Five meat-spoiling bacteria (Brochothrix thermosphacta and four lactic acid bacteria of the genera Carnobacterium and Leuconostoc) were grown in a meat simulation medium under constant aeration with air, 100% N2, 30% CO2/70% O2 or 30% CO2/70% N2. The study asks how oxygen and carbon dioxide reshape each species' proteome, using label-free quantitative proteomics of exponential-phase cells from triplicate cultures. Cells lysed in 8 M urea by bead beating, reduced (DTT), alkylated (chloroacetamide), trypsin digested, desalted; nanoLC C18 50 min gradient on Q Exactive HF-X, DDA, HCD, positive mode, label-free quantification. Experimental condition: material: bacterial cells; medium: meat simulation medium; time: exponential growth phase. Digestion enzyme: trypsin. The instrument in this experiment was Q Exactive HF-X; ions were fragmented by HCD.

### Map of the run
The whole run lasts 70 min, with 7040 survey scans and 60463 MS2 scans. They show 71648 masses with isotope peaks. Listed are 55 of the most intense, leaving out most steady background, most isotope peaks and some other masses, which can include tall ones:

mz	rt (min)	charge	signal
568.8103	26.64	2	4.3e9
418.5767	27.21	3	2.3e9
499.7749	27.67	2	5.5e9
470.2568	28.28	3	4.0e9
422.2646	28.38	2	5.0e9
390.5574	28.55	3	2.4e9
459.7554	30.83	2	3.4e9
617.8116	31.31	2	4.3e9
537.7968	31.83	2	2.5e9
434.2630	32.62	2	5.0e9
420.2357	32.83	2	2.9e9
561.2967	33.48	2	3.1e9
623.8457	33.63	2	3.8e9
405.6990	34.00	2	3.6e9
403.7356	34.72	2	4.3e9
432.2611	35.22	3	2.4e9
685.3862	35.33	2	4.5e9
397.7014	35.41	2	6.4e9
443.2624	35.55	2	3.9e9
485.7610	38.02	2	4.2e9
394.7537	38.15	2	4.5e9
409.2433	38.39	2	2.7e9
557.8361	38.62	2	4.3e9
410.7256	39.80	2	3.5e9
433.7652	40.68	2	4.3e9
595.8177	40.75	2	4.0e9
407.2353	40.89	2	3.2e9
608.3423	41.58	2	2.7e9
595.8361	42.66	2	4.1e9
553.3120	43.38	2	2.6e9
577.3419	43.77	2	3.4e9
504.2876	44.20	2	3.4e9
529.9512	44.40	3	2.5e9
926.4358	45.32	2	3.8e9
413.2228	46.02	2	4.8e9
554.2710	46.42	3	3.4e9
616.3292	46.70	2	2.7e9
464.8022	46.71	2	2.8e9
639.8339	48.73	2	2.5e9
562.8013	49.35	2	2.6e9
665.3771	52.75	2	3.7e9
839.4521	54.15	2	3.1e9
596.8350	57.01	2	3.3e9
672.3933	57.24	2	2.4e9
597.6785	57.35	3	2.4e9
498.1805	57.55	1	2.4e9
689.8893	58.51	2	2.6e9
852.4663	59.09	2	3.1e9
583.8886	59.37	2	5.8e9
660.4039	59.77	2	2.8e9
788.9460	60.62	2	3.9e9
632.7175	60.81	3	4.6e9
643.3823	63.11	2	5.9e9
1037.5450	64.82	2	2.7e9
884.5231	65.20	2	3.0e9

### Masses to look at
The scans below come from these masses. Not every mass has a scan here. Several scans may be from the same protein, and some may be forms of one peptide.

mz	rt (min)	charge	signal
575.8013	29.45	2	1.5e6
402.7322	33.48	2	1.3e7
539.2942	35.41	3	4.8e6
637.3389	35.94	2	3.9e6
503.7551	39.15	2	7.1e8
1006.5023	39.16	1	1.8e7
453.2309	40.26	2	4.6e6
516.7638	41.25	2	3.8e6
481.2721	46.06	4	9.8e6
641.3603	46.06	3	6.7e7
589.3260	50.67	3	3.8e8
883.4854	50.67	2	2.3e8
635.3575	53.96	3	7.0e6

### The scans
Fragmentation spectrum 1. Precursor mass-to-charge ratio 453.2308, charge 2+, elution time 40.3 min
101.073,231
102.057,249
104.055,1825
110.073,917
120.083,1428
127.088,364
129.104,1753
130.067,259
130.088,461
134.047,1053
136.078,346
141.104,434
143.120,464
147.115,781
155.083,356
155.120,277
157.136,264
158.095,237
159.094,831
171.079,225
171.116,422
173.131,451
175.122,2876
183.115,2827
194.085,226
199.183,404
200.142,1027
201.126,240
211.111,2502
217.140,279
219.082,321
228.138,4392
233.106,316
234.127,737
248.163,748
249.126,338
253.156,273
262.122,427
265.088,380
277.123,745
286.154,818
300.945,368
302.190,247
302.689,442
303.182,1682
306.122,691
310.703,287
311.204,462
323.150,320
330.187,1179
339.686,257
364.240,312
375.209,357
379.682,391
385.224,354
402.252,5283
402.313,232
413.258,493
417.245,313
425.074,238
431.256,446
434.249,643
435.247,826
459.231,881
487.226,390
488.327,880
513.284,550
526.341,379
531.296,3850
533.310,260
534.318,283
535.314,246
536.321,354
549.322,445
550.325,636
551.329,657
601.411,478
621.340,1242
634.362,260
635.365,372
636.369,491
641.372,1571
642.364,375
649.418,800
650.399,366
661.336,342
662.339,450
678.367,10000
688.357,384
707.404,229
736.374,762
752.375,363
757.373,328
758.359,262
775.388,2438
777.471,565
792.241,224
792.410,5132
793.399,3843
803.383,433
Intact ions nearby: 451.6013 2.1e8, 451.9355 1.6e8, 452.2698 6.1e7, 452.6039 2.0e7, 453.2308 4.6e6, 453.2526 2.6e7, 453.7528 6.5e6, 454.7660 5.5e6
Peak annotations: immonium M at 104.055, y1 at 134.047, b2-NH3 at 183.115, b2 at 200.142, y2 at 265.088, b5 at 413.258, b6 at 526.341, b7 at 641.372
What it could be:
- KAGGVLDMD | tentative
Source protein: Formate acetyltransferase (pflB, A0A2X0QM41), if the peptide is right

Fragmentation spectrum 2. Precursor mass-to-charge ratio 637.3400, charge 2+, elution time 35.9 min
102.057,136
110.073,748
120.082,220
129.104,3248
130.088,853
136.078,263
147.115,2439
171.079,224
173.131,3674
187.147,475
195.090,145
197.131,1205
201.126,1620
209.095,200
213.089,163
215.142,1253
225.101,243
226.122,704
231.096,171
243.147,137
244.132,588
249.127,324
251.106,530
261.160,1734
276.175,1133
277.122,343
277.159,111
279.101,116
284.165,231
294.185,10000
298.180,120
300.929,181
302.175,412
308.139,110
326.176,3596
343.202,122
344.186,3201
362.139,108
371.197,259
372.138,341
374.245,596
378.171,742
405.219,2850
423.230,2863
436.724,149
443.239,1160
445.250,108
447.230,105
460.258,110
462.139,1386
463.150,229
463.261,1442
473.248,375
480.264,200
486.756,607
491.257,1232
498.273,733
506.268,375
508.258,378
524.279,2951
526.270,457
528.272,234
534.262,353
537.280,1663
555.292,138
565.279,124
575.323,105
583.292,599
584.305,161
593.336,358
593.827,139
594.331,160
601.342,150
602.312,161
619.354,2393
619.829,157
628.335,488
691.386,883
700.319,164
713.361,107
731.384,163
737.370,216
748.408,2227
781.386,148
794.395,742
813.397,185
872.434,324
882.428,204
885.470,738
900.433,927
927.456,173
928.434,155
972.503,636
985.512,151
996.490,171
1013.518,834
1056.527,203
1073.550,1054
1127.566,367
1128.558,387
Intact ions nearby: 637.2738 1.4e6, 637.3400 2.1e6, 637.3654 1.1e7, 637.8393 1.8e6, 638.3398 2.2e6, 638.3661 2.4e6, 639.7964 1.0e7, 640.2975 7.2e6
Peak annotations: immonium H at 110.073, y1-H2O at 129.104, y1-NH3 at 130.088, immonium Y at 136.078, y1 at 147.115, a2 at 173.131, b2 at 201.126, y2-H2O at 243.147, y2-NH3 at 244.132, y2 at 261.160, b3-H2O at 284.165, b3 at 302.175, b4-H2O at 371.197, y3 at 374.245, y8 2+ at 443.239, y9 2+ at 486.756, a5 at 498.273, b5-H2O at 508.258, b5 at 526.270, y10-H2O 2+ at 528.272, y10 2+ at 537.280, a6 at 555.292, b6-H2O at 565.279, b6 at 583.292, y11 2+ at 593.827, y5 at 594.331, p-H2O 2+ at 628.335, y6 at 691.386, y7-NH3 at 731.384, b8 at 737.370, y7 at 748.408, a9 at 872.434, b9-H2O at 882.428, y8 at 885.470, b9 at 900.433, y9 at 972.503, b10 at 1013.518, y10-NH3 at 1056.527, y10 at 1073.550, b11 at 1127.566
What it could be:
- SITSHGPGYLNK | firm
Source protein: Formate acetyltransferase (pflB, A0A2X0QM41)

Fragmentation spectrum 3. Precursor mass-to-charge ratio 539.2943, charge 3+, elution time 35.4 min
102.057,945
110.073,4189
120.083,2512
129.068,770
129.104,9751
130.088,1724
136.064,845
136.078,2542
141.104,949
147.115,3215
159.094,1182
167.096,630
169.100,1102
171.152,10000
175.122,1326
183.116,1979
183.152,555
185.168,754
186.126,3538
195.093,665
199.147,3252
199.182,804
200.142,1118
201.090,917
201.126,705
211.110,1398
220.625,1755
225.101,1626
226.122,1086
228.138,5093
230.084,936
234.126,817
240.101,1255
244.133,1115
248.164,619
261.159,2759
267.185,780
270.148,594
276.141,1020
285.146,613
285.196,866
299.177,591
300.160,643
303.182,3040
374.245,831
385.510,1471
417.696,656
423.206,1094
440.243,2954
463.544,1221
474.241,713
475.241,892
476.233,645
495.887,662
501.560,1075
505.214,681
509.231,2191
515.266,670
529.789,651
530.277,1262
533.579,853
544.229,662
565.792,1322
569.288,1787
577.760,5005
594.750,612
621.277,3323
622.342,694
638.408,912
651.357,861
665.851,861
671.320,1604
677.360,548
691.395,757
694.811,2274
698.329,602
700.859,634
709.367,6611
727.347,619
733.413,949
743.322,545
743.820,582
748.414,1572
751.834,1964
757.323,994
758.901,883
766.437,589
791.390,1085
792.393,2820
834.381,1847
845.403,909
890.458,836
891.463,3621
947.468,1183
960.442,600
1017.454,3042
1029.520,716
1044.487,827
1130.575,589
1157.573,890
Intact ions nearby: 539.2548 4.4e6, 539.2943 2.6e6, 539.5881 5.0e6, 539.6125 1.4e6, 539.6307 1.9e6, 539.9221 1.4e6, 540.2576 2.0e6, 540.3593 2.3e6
Against scan 2, this peptide measures about 342.20 Da heavier. Recurring here: scan 2's y1, y2, y3 and y7.
Peak annotations: immonium H at 110.073, y1-H2O at 129.104, y1-NH3 at 130.088, immonium Y at 136.078, y1 at 147.115, a2 at 171.152, b2 at 199.147, y2-NH3 at 244.133, y2 at 261.159, y3 at 374.245, y9 2+ at 515.266, y10 2+ at 565.792, y12 2+ at 665.851, y13-NH3 2+ at 700.859, y13 2+ at 709.367, y7 at 748.414, y14 2+ at 758.901, y9 at 1029.520, y10 at 1130.575
What it could be:
- VVSSITSH[Carbamidomethyl]GPGYLNK | fair
Source protein: Formate acetyltransferase (pflB, A0A2X0QM41), if the peptide is right

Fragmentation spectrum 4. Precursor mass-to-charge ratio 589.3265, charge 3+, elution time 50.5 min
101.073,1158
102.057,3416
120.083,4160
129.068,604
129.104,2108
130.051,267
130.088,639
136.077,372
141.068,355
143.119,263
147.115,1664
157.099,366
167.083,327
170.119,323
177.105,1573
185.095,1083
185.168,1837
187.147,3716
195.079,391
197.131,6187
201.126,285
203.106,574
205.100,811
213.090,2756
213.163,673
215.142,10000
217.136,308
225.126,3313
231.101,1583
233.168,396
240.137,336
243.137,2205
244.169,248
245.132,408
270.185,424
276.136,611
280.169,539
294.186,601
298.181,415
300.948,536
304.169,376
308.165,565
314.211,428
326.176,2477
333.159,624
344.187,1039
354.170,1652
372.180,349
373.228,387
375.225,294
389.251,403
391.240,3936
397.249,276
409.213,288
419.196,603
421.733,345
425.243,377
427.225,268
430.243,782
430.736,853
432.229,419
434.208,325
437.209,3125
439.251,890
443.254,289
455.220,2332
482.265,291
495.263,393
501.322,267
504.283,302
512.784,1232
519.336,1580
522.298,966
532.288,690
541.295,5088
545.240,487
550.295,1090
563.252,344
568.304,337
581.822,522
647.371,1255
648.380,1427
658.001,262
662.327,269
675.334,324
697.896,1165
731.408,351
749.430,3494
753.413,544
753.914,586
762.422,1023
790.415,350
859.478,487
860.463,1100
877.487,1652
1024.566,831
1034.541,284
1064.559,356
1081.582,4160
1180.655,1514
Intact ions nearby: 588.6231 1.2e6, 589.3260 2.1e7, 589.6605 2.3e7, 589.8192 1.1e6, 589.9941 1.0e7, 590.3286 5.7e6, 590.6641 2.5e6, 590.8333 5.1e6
Peak annotations: immonium Q at 101.073, a1 at 102.057, immonium F at 120.083, y1-H2O at 129.104, y1-NH3 at 130.088, y1 at 147.115, int. VG at 157.099, int. GF-CO at 177.105, int. IV-CO at 185.168, int. ET-CO at 203.106, int. GF at 205.100, int. ET-H2O at 213.090, int. IV at 213.163, a2 at 215.142, int. PF-CO at 217.136, b2-H2O at 225.126, int. ET at 231.101, b2 at 243.137, int. PF at 245.132, int. IVG at 270.185, int. FQ at 276.136, y2 at 294.186, int. VGF at 304.169, int. TIV at 314.211, int. GFQ at 333.159, a3 at 344.187, b3-H2O at 354.170, b3 at 372.180, y3-H2O at 373.228, y3 at 391.240, y7-H2O 2+ at 430.243, y7-NH3 2+ at 430.736, int. VGFQ at 432.229, int. GFQT at 434.208, y7 2+ at 439.251, int. ETIV at 443.254, b4-H2O at 455.220, y8 2+ at 512.784, y4 at 519.336, y9-H2O 2+ at 532.288, y9 2+ at 541.295, b5-H2O at 568.304, y10-H2O 2+ at 581.822, y11 2+ at 647.371, y5 at 648.380, y12 2+ at 697.896, y6 at 749.430, y13-H2O 2+ at 753.413, y13-NH3 2+ at 753.914, y13 2+ at 762.422, y7-H2O at 859.478, y7-NH3 at 860.463, y7 at 877.487, y8 at 1024.566, y9-NH3 at 1064.559, y9 at 1081.582, y10 at 1180.655
What it could be:
- ELETIVGFQTEKPFK | firm
Source protein: Formate acetyltransferase (pflB, A0A2X0QM41)

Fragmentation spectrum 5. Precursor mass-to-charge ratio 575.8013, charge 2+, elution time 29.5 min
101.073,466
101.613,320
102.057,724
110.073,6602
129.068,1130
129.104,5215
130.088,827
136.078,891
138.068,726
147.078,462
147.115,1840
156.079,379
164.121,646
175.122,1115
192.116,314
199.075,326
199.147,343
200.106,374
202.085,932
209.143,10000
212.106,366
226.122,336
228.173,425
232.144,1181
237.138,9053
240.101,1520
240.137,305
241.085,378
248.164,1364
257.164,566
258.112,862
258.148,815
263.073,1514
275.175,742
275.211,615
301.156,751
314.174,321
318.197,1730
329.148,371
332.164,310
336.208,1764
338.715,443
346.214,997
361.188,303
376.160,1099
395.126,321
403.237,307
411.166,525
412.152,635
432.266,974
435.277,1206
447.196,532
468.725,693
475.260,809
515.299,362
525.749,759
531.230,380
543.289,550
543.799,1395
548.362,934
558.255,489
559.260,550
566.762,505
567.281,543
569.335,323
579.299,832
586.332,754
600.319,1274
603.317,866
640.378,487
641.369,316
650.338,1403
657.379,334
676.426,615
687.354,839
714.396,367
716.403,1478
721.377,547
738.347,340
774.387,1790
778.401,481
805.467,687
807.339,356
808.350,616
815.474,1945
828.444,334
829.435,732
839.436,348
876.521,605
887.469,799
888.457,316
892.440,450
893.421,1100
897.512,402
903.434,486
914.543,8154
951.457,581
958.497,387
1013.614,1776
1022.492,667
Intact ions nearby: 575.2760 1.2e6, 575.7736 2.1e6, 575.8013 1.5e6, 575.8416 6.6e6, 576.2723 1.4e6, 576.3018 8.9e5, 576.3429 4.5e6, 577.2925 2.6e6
Peak annotations: y1-H2O at 129.104, y1-NH3 at 130.088, y1 at 147.115, b3-NH3 at 240.137, y2 at 248.164, b3 at 257.164, p-CH4SO 2+ at 543.799, p-NH3 2+ at 567.281, b7 at 641.369, y6 at 738.347, b9-CH4SO at 839.436, b9 at 903.434, y9 at 951.457, y10-CH4SO at 958.497, y10 at 1022.492
What it could be:
- KAGGVLDM[Oxidation]DTK | good
Source protein: Formate acetyltransferase (pflB, A0A2X0QM41)

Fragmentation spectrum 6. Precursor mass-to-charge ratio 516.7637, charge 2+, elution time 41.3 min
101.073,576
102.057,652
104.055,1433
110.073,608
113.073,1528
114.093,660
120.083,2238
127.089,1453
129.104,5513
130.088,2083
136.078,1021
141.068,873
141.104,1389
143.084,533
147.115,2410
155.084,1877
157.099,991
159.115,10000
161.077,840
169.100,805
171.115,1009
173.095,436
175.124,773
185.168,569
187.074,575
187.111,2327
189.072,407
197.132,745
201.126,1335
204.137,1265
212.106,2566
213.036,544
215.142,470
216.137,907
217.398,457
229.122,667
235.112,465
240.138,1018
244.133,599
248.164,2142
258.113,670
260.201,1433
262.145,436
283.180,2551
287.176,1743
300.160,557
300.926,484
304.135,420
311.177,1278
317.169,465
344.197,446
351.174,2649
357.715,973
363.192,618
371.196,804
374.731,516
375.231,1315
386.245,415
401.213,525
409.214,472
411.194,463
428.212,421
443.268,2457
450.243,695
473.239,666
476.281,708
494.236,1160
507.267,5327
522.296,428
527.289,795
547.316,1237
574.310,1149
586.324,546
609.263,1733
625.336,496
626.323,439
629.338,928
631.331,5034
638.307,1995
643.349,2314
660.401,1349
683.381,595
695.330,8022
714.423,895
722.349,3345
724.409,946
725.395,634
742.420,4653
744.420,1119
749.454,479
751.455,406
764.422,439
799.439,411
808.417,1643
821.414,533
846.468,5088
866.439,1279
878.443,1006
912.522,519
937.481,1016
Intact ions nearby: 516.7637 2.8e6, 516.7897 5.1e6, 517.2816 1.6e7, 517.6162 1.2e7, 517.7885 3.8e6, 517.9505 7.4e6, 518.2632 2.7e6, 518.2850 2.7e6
Peak annotations: immonium M at 104.055, a2 at 127.089, y1-H2O at 129.104, y1-NH3 at 130.088, y1 at 147.115, b2 at 155.084, b3 at 212.106, y2 at 248.164, a4 at 283.180, b4 at 311.177, y3 at 363.192, y4 at 494.236, y5 at 609.263, y6 at 722.349, y7 at 821.414, y8 at 878.443
What it could be:
- [Delta:H(2)C(2)]-AGGVLDMDTK | good
Source protein: Formate acetyltransferase (pflB, A0A2X0QM41)

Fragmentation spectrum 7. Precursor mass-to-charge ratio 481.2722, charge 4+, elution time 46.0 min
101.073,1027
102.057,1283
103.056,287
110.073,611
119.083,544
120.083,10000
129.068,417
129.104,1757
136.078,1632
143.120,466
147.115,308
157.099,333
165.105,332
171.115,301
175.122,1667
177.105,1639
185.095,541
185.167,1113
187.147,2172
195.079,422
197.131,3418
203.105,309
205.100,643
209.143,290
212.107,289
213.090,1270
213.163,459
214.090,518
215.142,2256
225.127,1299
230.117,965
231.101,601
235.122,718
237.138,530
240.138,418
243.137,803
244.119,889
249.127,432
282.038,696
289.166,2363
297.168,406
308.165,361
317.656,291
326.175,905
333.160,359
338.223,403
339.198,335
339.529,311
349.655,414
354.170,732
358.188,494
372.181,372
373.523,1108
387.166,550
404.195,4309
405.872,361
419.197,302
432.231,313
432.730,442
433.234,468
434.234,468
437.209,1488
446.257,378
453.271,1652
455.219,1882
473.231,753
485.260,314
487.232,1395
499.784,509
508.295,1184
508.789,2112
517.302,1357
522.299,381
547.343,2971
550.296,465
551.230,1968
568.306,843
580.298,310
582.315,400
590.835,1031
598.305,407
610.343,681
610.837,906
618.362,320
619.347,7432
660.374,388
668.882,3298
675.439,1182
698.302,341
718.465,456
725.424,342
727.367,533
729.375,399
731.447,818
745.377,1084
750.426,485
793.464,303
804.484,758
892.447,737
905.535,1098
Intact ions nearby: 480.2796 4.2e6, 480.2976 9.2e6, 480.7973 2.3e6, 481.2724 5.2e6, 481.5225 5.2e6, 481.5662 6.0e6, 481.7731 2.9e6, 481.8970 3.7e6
Compared with scan 4, this peptide measures about 156.10 Da heavier. Recurring here: that scan's b2 and b3. Moved by the same mass, divided by the ion's charge: that scan's y3 to 547.343 (y4 here), y4 to 675.439 (y5 here), y5 to 804.484 (y6 here), y6 to 905.535 (y7 here), y7 2+ to 517.302 (y8 2+ here).
Peak annotations: immonium Q at 101.073, a1 at 102.057, immonium F at 120.083, int. VG-CO at 129.104, int. VG at 157.099, y1 at 175.122, int. GF-CO at 177.105, int. IV-CO at 185.167, int. ET-CO at 203.105, int. GF at 205.100, int. QT-H2O at 212.107, int. ET-H2O at 213.090, int. IV at 213.163, a2 at 215.142, b2-H2O at 225.127, int. QT at 230.117, int. ET at 231.101, b2 at 243.137, int. GFQ at 333.160, y5 2+ at 338.223, b3-H2O at 354.170, b3 at 372.181, int. VGFQ at 432.231, y11 3+ at 446.257, y7 2+ at 453.271, b4-H2O at 455.219, b4 at 473.231, y8-H2O 2+ at 508.295, y8-NH3 2+ at 508.789, y8 2+ at 517.302, y4 at 547.343, b5-H2O at 568.306, y9 2+ at 590.835, y10-H2O 2+ at 610.343, y10-NH3 2+ at 610.837, y10 2+ at 619.347, y11-NH3 2+ at 660.374, y11 2+ at 668.882, y5 at 675.439, y12 2+ at 725.424, y6 at 804.484, y7 at 905.535
What it could be:
- ELETIVGFQTEKPFKR | firm
Source protein: Formate acetyltransferase (pflB, A0A2X0QM41)

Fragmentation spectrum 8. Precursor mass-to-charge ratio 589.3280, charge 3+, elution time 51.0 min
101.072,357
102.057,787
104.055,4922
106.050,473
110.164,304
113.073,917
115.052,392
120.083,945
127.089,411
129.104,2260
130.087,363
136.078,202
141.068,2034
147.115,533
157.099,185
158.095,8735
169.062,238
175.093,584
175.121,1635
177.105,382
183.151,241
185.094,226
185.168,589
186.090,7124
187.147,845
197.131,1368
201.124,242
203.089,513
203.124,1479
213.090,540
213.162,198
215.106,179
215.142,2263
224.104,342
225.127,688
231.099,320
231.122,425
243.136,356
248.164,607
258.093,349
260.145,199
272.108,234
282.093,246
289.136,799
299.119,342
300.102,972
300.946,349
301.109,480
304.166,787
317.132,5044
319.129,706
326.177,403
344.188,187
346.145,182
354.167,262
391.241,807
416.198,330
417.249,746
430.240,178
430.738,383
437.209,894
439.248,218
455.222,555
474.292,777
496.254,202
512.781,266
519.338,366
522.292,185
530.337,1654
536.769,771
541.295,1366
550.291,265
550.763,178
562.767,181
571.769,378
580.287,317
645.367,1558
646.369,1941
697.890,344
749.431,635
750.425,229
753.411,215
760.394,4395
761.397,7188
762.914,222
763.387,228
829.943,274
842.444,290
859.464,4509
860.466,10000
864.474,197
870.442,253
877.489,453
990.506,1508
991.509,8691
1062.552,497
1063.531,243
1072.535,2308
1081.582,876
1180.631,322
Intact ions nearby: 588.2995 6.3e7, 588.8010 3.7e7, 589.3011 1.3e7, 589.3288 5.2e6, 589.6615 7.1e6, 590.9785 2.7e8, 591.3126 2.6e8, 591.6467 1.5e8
Same precursor as scan 4 and at about the same time. Recurring here: that scan's y6, y7, y7 2+, y8 2+, y9, y9 2+, y10 and y12 2+.
Peak annotations: immonium Q at 101.072, a1 at 102.057, immonium F at 120.083, y1-H2O at 129.104, y1-NH3 at 130.087, y1 at 147.115, a2 at 215.142, b2-H2O at 225.127, b2 at 243.136, a3 at 344.188, b3-H2O at 354.167, y3 at 391.241, y7-H2O 2+ at 430.240, y7-NH3 2+ at 430.738, y7 2+ at 439.248, b4-H2O at 455.222, y8 2+ at 512.781, y4 at 519.338, y9 2+ at 541.295, y12 2+ at 697.890, y6 at 749.431, y13-H2O 2+ at 753.411, y7-H2O at 859.464, y7-NH3 at 860.466, y7 at 877.489, y9 at 1081.582, y10 at 1180.631
What it could be:
- ELETIVGFQTEKPFK | firm
Source protein: Formate acetyltransferase (pflB, A0A2X0QM41)
Likely co-fragmented peptide: NAMVDDLLER (2+), giving y1 at 175.121, b2 at 186.090, y2 at 304.166, b3 at 317.132, y3 at 417.249, y4 at 530.337, y5 at 645.367, y6 at 760.394, y8 at 990.506

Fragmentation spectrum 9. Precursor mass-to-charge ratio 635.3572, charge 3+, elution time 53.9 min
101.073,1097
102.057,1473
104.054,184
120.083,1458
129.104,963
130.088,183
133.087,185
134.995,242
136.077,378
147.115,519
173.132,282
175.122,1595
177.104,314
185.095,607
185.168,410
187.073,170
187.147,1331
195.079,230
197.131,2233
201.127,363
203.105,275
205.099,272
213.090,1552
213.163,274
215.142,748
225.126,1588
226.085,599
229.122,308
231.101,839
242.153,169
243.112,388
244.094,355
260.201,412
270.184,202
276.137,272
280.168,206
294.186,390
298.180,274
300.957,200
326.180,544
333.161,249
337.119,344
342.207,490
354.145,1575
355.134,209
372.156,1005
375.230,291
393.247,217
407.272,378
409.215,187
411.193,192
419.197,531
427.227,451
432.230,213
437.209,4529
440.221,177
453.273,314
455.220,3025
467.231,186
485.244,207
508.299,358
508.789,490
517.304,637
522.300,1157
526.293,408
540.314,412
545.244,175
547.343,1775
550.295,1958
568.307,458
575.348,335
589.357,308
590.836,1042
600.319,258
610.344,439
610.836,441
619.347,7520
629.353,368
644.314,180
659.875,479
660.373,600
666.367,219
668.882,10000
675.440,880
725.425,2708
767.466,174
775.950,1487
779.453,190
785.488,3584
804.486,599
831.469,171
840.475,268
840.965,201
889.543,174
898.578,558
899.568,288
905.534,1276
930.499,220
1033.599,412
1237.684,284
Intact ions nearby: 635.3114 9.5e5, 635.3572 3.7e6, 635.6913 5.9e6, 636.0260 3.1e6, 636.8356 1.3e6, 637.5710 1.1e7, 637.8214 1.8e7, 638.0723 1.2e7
Peak annotations: immonium Q at 101.073, a1 at 102.057, immonium F at 120.083, y1 at 175.122, int. GF-CO at 177.104, int. E[Dehydrated]T-CO at 185.095, int. IV-CO at 185.168, int. E[Dehydrated]T-H2O at 195.079, int. TE-CO at 203.105, int. GF at 205.099, int. E[Dehydrated]T at 213.090, int. IV at 213.163, a2 at 215.142, b2-H2O at 225.126, int. TE at 231.101, int. IVG at 270.184, int. FQ at 276.137, a3 at 326.180, int. GFQ at 333.161, a4 at 427.227, int. VGFQ at 432.230, b4-H2O at 437.209, y7 2+ at 453.273, b4 at 455.220, y8-H2O 2+ at 508.299, y8-NH3 2+ at 508.789, y8 2+ at 517.304, a5 at 540.314, y4 at 547.343, b5-H2O at 550.295, b5 at 568.307, y9 2+ at 590.836, y10-H2O 2+ at 610.344, y10-NH3 2+ at 610.836, y10 2+ at 619.347, p-H2O 3+ at 629.353, y11-H2O 2+ at 659.875, y11-NH3 2+ at 660.373, y11 2+ at 668.882, y5 at 675.440, y12 2+ at 725.425, y13 2+ at 775.950, y6 at 804.486, y14 2+ at 831.469, y7 at 905.534, y8 at 1033.599, y10 at 1237.684
What it could be:
- ELE[Dehydrated]TIVGFQTEKPFKR | tentative
- E[Dehydrated]LETIVGFQTEKPFKR | tentative
Localization is not certain.
Source protein: Formate acetyltransferase (pflB, A0A2X0QM41)

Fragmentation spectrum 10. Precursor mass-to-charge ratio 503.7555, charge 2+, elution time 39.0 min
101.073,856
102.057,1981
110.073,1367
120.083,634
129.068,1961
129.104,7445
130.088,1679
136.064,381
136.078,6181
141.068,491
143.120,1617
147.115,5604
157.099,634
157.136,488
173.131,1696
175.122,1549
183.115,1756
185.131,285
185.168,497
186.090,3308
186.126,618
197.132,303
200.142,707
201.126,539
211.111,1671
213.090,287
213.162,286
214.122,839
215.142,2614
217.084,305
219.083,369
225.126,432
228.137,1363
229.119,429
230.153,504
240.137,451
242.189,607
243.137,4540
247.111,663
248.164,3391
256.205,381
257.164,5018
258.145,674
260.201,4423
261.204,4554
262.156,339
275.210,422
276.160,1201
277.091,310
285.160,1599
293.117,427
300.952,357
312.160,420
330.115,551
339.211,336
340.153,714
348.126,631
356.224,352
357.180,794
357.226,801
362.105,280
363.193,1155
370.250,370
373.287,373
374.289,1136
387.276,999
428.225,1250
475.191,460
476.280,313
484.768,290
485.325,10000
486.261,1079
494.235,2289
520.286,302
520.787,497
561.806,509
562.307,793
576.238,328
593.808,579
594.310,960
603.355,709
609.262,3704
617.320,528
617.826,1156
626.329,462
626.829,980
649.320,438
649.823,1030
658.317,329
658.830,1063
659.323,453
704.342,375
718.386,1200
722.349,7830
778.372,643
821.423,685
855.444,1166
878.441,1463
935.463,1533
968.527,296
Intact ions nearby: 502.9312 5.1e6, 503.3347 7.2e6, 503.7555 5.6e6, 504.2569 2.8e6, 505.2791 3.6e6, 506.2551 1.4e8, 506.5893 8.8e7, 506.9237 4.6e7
Compared with scan 6, the neutral mass is about 26.02 Da lighter. Shared peaks include that scan's y1, y2, y3, y4, y5, y6, y7 and y8. Shifted by that mass: that scan's b2 to 129.068, b3 to 186.090, b4 to 285.160.
Peak annotations: a2 at 101.073, b2 at 129.068, y1-H2O at 129.104, y1-NH3 at 130.088, y1 at 147.115, b3 at 186.090, int. GGV at 214.122, y2-H2O at 230.153, y2 at 248.164, a4 at 257.164, b4 at 285.160, int. MDT-H2O at 330.115, int. MDT at 348.126, int. DMD at 362.105, y3 at 363.193, int. LDMD at 475.191, y4 at 494.235, y5 at 609.262, y6-H2O at 704.342, y6 at 722.349, y7 at 821.423, y8 at 878.441, y9 at 935.463
What it could be:
- AGGVLDMDTK | firm
Source protein: Formate acetyltransferase (pflB, A0A2X0QM41)

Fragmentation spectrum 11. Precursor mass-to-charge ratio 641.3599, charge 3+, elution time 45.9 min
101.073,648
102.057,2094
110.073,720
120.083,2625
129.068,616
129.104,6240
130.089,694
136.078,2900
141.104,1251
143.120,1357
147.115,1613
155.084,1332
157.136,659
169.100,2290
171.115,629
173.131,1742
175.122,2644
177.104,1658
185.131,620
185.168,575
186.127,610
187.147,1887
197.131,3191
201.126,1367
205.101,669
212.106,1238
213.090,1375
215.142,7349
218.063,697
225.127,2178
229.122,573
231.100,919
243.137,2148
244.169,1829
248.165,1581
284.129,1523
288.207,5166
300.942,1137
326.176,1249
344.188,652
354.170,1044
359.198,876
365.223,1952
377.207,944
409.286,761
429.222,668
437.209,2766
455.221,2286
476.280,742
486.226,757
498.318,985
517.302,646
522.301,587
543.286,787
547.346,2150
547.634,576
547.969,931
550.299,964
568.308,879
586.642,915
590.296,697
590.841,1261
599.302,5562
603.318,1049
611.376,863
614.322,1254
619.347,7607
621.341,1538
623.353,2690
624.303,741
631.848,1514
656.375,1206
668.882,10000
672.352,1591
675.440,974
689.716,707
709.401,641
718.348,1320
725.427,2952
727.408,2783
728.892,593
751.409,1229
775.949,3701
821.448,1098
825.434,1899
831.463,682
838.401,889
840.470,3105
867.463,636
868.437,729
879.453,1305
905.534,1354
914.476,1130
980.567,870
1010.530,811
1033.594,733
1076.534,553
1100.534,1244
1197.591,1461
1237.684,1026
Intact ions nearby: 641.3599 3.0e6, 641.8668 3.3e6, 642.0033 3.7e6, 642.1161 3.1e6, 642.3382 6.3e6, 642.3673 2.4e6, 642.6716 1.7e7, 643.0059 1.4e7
The same neutral mass as scan 7, at another charge and at about the same time. The peaks in common include that scan's y4, y5, y7, y8 2+, y9 2+, y10 2+, y11 2+ and y12 2+.
Peak annotations: immonium Q at 101.073, a1 at 102.057, immonium F at 120.083, y1 at 175.122, a2 at 215.142, b2-H2O at 225.127, b2 at 243.137, a3 at 344.188, b3-H2O at 354.170, int. TEK at 359.198, b4-H2O at 455.221, y8 2+ at 517.302, y4 at 547.346, b5-H2O at 568.308, y9 2+ at 590.841, y10 2+ at 619.347, y11 2+ at 668.882, y5 at 675.440, y12 2+ at 725.427, y13 2+ at 775.949, y14-H2O 2+ at 831.463, y14 2+ at 840.470, y7 at 905.534, y8 at 1033.594, y10 at 1237.684
What it could be:
- ELETIVGFQTEKPFKR | firm
Source protein: Formate acetyltransferase (pflB, A0A2X0QM41)
Likely co-fragmented peptide: IKADDLAPGEYQFVETK (3+), giving y1 at 147.115, y2 at 248.165, y3 at 377.207, y4 at 476.280, b5 at 543.286, y5 at 623.353, b6 at 656.375, b7 at 727.408, y6 at 751.409, y7 at 914.476, b10 at 1010.530, y9 at 1100.534, y10 at 1197.591

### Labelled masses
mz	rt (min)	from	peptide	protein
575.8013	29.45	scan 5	KAGGVLDM[Oxidation]DTK	pflB
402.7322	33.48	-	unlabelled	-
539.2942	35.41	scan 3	VVSSITSH[Carbamidomethyl]GPGYLNK (uncertain)	pflB, if the peptide is right
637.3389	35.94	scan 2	SITSHGPGYLNK	pflB
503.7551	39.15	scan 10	AGGVLDMDTK	pflB
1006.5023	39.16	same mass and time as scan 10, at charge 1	AGGVLDMDTK	pflB
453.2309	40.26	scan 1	KAGGVLDMD (uncertain)	pflB, if the peptide is right
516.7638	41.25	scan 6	[Delta:H(2)C(2)]-AGGVLDMDTK	pflB
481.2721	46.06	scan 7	ELETIVGFQTEKPFKR	pflB
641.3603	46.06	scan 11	ELETIVGFQTEKPFKR	pflB
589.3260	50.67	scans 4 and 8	ELETIVGFQTEKPFK	pflB
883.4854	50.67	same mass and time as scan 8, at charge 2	ELETIVGFQTEKPFK	pflB
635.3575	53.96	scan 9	ELE[Dehydrated]TIVGFQTEKPFKR (site uncertain)	pflB

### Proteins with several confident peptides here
- Scans 2, 4, 5, 6, 7, 8, 9, 10 and 11: 5 peptides of Formate acetyltransferase (pflB, A0A2X0QM41). These scans cover residues 72-82 and 86-113 of its 755 residues. Scans 1 and 3 may belong here too.